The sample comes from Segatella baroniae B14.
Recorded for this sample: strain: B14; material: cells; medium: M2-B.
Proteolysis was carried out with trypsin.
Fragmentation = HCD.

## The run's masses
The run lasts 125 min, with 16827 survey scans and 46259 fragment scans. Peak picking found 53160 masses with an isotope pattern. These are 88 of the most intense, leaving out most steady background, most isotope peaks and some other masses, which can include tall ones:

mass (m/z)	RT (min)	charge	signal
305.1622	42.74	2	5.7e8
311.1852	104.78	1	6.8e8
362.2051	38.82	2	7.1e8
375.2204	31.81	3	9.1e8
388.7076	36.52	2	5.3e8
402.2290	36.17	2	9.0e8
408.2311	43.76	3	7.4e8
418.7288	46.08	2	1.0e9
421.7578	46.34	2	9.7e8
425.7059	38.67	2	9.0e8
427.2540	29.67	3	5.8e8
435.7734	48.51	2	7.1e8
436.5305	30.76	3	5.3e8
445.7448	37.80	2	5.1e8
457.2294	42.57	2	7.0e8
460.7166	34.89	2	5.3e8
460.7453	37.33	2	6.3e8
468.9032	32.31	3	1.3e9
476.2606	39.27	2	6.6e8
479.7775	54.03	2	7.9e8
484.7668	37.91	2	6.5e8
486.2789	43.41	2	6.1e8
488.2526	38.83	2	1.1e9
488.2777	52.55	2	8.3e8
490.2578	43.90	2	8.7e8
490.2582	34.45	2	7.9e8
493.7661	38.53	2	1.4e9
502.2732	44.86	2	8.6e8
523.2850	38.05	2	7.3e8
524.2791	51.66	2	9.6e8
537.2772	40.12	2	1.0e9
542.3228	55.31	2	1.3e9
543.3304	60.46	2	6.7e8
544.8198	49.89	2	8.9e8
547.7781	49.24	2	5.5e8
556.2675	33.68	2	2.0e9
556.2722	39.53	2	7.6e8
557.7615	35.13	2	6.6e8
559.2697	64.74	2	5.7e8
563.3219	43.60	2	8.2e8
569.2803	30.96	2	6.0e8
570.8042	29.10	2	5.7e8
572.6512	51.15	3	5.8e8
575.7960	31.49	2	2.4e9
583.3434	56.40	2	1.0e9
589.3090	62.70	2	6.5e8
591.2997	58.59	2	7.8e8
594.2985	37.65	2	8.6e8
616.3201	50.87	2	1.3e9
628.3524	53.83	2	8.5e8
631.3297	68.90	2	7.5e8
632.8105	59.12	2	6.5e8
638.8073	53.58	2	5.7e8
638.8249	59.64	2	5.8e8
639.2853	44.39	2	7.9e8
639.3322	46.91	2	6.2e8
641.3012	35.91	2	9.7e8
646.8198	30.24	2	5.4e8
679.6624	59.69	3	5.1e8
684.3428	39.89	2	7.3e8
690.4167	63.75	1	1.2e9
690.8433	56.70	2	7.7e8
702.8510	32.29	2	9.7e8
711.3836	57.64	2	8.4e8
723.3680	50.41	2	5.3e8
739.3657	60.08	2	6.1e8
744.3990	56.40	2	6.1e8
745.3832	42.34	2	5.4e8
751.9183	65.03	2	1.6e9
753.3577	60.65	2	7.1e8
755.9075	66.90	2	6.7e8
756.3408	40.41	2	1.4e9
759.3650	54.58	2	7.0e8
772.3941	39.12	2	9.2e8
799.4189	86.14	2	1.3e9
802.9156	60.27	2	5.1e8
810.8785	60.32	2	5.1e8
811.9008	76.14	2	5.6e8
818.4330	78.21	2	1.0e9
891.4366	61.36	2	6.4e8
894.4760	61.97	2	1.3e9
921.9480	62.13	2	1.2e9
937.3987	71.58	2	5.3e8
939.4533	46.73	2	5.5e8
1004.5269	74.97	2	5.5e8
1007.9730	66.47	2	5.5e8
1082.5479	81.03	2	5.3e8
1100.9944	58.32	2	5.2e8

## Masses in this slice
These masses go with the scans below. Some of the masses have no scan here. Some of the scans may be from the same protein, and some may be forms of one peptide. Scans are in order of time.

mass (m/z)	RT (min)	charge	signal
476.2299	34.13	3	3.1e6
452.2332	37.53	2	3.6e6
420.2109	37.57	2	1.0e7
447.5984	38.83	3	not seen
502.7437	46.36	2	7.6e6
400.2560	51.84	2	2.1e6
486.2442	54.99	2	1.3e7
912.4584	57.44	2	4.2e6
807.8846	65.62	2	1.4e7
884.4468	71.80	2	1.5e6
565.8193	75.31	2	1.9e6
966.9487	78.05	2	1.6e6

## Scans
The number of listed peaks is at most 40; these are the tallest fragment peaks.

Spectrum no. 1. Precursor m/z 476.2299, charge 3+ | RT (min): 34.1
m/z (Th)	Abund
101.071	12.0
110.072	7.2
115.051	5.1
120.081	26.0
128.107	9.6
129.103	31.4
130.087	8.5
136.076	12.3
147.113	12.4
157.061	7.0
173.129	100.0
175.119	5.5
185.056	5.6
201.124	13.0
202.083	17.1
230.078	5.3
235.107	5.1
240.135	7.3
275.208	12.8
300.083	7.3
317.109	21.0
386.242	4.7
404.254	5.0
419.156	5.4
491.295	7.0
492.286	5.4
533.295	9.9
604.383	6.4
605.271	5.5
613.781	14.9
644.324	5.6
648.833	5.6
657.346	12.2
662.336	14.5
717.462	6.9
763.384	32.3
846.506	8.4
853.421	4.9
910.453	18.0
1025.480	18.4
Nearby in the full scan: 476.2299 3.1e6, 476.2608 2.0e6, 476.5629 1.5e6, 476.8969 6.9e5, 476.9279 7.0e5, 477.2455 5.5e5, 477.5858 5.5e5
Fragment annotation: Imm-F at 120.081, y1-H2O at 129.103, y1-NH3 at 130.087, y1 at 147.113, a2 at 173.129, b2 at 201.124, internal-SN at 202.083, internal-ND at 230.078, y2 at 275.208, internal-SND at 317.109, y3-H2O at 386.242, y3 at 404.254, y4 at 533.295, y10-NH3^2 at 605.271, y10^2 at 613.781, y5-H2O at 644.324, y5 at 662.336, y6 at 763.384, y7 at 910.453, y8 at 1025.480
Sequence: TVSNDFTEEEKK, 99%

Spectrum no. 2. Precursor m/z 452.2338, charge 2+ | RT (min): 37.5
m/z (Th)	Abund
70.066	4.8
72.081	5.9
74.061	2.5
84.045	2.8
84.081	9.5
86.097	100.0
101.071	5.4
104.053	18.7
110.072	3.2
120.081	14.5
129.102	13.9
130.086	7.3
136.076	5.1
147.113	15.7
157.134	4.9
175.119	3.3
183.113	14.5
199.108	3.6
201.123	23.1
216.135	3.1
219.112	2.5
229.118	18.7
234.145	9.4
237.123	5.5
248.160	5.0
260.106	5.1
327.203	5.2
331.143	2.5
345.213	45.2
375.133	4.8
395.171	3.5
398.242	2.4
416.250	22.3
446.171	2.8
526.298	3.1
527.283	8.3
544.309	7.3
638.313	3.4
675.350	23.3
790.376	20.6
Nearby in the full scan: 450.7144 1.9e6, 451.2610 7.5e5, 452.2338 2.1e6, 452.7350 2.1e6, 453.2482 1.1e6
Fragment annotation: Imm-P at 70.066, Imm-T at 74.061, Imm-Q-NH3 at 84.045, Imm-K-NH3 at 84.081, Imm-L/I at 86.097, Imm-Q at 101.071, Imm-M at 104.053, y1-H2O at 129.102, y1-NH3 at 130.086, y1 at 147.113, internal-PT at 199.108, a2 at 201.123, b2 at 229.118, y2 at 248.160, internal-MQ at 260.106, y3-H2O at 327.203, internal-MQA at 331.143, y3 at 345.213, internal-DMQ at 375.133, y4-H2O at 398.242, y4 at 416.250, internal-DMQA at 446.171, y5-H2O at 526.298, y5-NH3 at 527.283, y5 at 544.309, y6 at 675.350, y7 at 790.376
Sequence: LDMQAPTK, 99%

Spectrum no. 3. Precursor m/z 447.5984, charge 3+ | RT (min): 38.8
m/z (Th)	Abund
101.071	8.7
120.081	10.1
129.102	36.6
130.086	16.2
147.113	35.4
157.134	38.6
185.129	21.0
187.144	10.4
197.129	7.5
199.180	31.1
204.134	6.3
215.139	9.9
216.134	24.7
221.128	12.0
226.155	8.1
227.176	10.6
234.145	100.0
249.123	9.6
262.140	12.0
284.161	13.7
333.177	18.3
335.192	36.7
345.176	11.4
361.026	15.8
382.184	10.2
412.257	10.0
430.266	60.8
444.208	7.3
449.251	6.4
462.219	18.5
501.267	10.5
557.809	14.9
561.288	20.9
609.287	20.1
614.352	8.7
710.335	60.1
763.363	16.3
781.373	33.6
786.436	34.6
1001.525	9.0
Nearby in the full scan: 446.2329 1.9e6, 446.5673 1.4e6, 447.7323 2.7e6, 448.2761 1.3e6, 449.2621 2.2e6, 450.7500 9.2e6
Fragment annotation: Imm-Q at 101.071, y1-H2O at 129.102, y1-NH3 at 130.086, y1 at 147.113, a2 at 199.180, b2 at 227.176, y3-H2O at 345.176, y9^2 at 501.267, y10^2 at 557.809, y5 at 561.288, y11^2 at 614.352, y7 at 786.436, y9 at 1001.525
Sequence: ILISQPKPTSEK, 90%; ILISQPKPTESK, 5%
These differ by one swap of neighbours.

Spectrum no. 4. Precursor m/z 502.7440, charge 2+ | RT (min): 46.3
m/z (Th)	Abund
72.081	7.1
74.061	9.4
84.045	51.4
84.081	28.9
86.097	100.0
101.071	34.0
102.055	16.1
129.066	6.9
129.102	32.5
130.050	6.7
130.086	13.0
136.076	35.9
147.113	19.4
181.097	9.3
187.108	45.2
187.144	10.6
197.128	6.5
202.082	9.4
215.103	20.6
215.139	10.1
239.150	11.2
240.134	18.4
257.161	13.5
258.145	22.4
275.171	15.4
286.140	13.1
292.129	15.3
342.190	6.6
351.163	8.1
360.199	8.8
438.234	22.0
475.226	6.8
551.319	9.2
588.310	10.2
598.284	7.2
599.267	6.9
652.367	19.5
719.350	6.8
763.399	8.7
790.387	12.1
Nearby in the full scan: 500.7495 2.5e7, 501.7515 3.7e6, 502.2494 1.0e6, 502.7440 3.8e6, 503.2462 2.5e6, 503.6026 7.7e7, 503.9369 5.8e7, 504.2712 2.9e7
Fragment annotation: Imm-V at 72.081, Imm-L/I at 86.097, a2 at 187.108, b2 at 215.103, a3 at 258.145, b3 at 286.140, y3-H2O at 342.190, y3 at 360.199, y4 at 475.226, y5 at 588.310, y6 at 719.350, y7 at 790.387
Sequence: DVAMLDANR, 99%

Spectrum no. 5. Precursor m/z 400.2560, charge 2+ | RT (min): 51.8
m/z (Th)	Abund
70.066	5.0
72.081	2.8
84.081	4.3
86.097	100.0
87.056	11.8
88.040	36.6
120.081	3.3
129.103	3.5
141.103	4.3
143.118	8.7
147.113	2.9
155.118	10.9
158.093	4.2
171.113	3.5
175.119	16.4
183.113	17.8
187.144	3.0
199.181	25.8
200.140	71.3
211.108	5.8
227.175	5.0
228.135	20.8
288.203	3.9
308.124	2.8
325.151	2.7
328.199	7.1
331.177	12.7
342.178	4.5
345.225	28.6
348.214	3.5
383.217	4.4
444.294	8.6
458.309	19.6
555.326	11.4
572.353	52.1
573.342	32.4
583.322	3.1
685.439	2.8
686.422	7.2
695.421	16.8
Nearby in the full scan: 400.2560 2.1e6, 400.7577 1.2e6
Fragment annotation: Imm-V at 72.081, Imm-L/I at 86.097, internal-GL-CO at 143.118, y1-NH3 at 158.093, internal-GL at 171.113, y1 at 175.119, a2 at 199.181, b2 at 227.175, y2 at 288.203, y3-NH3 at 328.199, y3 at 345.225, y4 at 444.294, y5-H2O at 555.326, y5 at 573.342, y6 at 686.422
Sequence: IIEVGLR, 99%
Probably mixed in: NLNIGLR, charge 2, m/z 400.24; its peaks: b2 at 228.135, b3 at 342.178, y4 at 458.309, y5 at 572.353, y6 at 685.439

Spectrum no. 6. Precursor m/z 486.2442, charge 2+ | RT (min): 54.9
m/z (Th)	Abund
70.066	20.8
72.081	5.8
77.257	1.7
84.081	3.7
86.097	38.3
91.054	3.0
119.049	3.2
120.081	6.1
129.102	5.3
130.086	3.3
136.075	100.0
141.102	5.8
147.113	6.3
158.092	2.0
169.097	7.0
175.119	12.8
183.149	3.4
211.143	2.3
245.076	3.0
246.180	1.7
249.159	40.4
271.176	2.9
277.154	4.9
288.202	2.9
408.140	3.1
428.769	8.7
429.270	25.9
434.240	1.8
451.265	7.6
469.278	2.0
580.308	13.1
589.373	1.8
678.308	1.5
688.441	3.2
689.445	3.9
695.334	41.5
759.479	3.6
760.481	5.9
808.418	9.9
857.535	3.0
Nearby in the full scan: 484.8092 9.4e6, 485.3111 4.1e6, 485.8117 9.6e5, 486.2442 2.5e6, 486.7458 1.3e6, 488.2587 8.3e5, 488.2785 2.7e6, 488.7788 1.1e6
Fragment annotation: Imm-K-NH3 at 84.081, Imm-L/I at 86.097, Imm-F at 120.081, y1-H2O at 129.102, y1-NH3 at 130.086, Imm-Y at 136.075, y1 at 147.113, a2 at 249.159, b2 at 277.154, y5 at 580.308, y6-NH3 at 678.308, y6 at 695.334
Sequence: IYDFTANK, 50%

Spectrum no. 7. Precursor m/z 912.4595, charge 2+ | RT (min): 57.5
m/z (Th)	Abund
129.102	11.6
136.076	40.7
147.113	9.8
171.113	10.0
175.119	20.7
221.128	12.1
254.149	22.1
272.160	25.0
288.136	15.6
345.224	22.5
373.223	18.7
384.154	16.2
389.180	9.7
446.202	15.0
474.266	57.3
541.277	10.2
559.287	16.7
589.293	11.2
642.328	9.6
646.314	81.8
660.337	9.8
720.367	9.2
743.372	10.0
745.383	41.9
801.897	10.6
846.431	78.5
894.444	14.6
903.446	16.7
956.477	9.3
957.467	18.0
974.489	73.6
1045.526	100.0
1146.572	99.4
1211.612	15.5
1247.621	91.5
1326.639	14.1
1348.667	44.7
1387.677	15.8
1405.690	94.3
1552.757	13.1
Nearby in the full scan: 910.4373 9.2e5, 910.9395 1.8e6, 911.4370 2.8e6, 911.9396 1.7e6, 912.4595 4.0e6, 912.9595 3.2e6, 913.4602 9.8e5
Fragment annotation: b2 at 171.113, y1 at 175.119, b3-H2O at 254.149, b3 at 272.160, y3 at 345.224, y4 at 474.266, b6-H2O at 559.287, y5 at 589.293, y6 at 646.314, b7-H2O at 660.337, y7 at 745.383, y8 at 846.431, precursor-H2O^2 at 903.446, y9-H2O at 956.477, y9-NH3 at 957.467, y9 at 974.489, y10 at 1045.526, y11 at 1146.572, y12 at 1247.621, y13 at 1348.667, y14-H2O at 1387.677, y14 at 1405.690, y15 at 1552.757
Sequence: IGTFGTTTAQTVGDEGLR, 99%

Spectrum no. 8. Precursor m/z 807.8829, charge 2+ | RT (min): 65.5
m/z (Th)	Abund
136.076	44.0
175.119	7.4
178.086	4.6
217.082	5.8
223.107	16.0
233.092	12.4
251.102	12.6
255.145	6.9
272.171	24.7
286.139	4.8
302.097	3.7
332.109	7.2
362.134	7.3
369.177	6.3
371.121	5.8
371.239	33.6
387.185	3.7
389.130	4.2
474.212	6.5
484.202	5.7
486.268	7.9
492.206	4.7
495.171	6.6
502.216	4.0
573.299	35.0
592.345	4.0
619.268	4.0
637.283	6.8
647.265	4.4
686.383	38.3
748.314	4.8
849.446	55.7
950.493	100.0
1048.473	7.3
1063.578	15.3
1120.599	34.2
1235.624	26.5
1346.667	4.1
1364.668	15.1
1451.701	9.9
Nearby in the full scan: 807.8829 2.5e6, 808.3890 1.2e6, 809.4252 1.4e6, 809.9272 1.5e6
Fragment annotation: Imm-Y at 136.076, y1 at 175.119, internal-SE at 217.082, a2 at 223.107, b2-H2O at 233.092, b2 at 251.102, y2-NH3 at 255.145, y2 at 272.171, internal-DGL at 286.139, internal-EDG at 302.097, internal-SED at 332.109, b3-H2O at 362.134, y3 at 371.239, internal-DGLT at 387.185, internal-SEDG at 389.130, y4 at 486.268, b4 at 495.171, y5 at 573.299, b6-H2O at 647.265, y6 at 686.383, b7-H2O at 748.314, y7 at 849.446, y8 at 950.493, y9 at 1063.578, y10 at 1120.599, y11 at 1235.624, y12-H2O at 1346.667, y12 at 1364.668, y13 at 1451.701
Sequence: YSEDGLTYLSDVPR, 99%

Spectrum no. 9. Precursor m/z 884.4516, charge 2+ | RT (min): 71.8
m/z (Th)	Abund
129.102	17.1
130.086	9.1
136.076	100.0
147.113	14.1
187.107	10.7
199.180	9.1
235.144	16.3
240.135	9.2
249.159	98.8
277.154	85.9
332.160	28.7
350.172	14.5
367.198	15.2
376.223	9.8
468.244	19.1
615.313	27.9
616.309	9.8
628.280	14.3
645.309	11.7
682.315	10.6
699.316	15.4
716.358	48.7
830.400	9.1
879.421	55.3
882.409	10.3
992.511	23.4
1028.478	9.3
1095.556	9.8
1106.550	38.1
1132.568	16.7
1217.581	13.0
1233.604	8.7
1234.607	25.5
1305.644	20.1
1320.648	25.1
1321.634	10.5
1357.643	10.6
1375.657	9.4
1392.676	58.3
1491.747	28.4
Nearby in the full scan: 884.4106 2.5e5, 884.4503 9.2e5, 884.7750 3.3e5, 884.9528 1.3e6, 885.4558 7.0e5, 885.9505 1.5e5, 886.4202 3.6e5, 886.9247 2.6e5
Fragment annotation: y1-H2O at 129.102, y1-NH3 at 130.086, Imm-Y at 136.076, y1 at 147.113, internal-VS at 187.107, a2 at 249.159, b2 at 277.154, y3-NH3 at 350.172, y3 at 367.198, b3 at 376.223, y4 at 468.244, y5 at 615.313, y6 at 716.358, y7 at 879.421, y8 at 992.511, y9 at 1106.550, y10-NH3 at 1217.581, y10 at 1234.607, y11 at 1305.644, y12-NH3 at 1375.657, y12 at 1392.676, y13 at 1491.747
Sequence: IYVSAQNLYTFTGYK, 99%

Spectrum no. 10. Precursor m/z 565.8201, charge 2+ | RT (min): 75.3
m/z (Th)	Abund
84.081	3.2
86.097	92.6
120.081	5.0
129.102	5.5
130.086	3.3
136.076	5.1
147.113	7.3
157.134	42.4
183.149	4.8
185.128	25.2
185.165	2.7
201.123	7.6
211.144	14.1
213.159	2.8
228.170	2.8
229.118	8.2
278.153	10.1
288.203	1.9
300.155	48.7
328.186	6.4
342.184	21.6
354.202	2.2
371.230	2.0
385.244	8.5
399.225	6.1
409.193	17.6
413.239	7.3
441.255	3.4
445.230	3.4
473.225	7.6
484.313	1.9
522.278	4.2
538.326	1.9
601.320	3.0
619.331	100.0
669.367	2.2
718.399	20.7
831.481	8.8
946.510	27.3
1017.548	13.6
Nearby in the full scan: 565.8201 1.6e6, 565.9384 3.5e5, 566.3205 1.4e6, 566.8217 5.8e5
Fragment annotation: Imm-K-NH3 at 84.081, Imm-L/I at 86.097, y1-H2O at 129.102, y1-NH3 at 130.086, y1 at 147.113, a2 at 157.134, internal-PL-CO at 183.149, b2 at 185.128, internal-LV-CO at 185.165, internal-DL-CO at 201.123, internal-PL at 211.144, internal-LV at 213.159, internal-DL at 229.118, y2 at 278.153, b3 at 300.155, internal-DLV at 328.186, internal-PLM at 342.184, a4 at 385.244, internal-ADLV at 399.225, y3 at 409.193, b4 at 413.239, internal-VPLM at 441.255, internal-PLMM at 473.225, y4 at 522.278, y5 at 619.331, y6 at 718.399, y7 at 831.481, y8 at 946.510, y9 at 1017.548
Sequence: LADLVPLMMK, 99%

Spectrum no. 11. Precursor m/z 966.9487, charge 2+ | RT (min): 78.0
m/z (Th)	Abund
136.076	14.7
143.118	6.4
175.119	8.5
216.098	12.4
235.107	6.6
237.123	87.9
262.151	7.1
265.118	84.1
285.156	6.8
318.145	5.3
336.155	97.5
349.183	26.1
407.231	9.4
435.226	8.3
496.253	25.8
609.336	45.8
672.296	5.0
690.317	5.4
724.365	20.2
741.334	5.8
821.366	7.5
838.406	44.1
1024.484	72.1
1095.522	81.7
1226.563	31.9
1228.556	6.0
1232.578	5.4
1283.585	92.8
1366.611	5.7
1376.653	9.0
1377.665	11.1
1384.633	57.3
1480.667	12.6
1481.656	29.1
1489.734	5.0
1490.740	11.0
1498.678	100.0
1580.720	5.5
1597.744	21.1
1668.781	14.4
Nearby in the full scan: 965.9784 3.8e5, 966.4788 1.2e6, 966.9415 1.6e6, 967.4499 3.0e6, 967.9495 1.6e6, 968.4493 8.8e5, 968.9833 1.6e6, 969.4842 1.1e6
Fragment annotation: Imm-Y at 136.076, y1 at 175.119, internal-NT at 216.098, internal-YA at 235.107, a2 at 237.123, y2 at 262.151, b2 at 265.118, internal-AVN at 285.156, b3-H2O at 318.145, b3 at 336.155, y3 at 349.183, a4 at 407.231, b4 at 435.226, y4 at 496.253, y5 at 609.336, y6 at 724.365, y13-NH3^2 at 741.334, y7 at 838.406, y8 at 1024.484, y9 at 1095.522, y10 at 1226.563, y11 at 1283.585, y12-H2O at 1366.611, y12 at 1384.633, y13-H2O at 1480.667, y13-NH3 at 1481.656, y13 at 1498.678, y14-NH3 at 1580.720, y14 at 1597.744, y15 at 1668.781
Sequence: TYAVNTGMAWNDLFSSR, 99%

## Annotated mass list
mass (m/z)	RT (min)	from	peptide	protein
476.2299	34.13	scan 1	TVSNDFTEEEKK	hemD
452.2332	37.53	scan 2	LDMQAPTK	hemD
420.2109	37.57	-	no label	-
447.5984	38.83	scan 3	ILISQPKPTSEK	hemD
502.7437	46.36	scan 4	DVAMLDANR	TonB-dependent outer membrane receptor (D8DXZ1)
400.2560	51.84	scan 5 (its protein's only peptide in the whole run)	IIEVGLR	Uncharacterized protein (D8DYB3) (rests on one peptide)
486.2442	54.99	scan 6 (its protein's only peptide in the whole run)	IYDFTANK (only a guess)	Putative NAD-dependent epimerase/dehydratase (D8E0C6), if the peptide is right (rests on one peptide)
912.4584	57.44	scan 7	IGTFGTTTAQTVGDEGLR	hemD
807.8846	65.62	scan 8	YSEDGLTYLSDVPR	TonB-dependent outer membrane receptor (D8DXZ1)
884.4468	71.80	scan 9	IYVSAQNLYTFTGYK	TonB-dependent outer membrane receptor (D8DXZ1)
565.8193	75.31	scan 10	LADLVPLMMK	hemD
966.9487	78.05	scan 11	TYAVNTGMAWNDLFSSR	TonB-dependent outer membrane receptor (D8DXZ1)

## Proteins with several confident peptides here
- Scans 1, 2, 3, 7 and 10: 5 peptides of Uroporphyrinogen-III synthase (hemD, D8DT34, Segatella baroniae). These scans cover residues 5-16, 117-126, 164-175 and 207-232 of its 249 residues.
- Scans 4, 8, 9 and 11: 4 peptides of TonB-dependent outer membrane receptor (PBR_0340, D8DXZ1, Segatella baroniae). These scans cover residues 940-979 and 1012-1026 of its 1060 residues.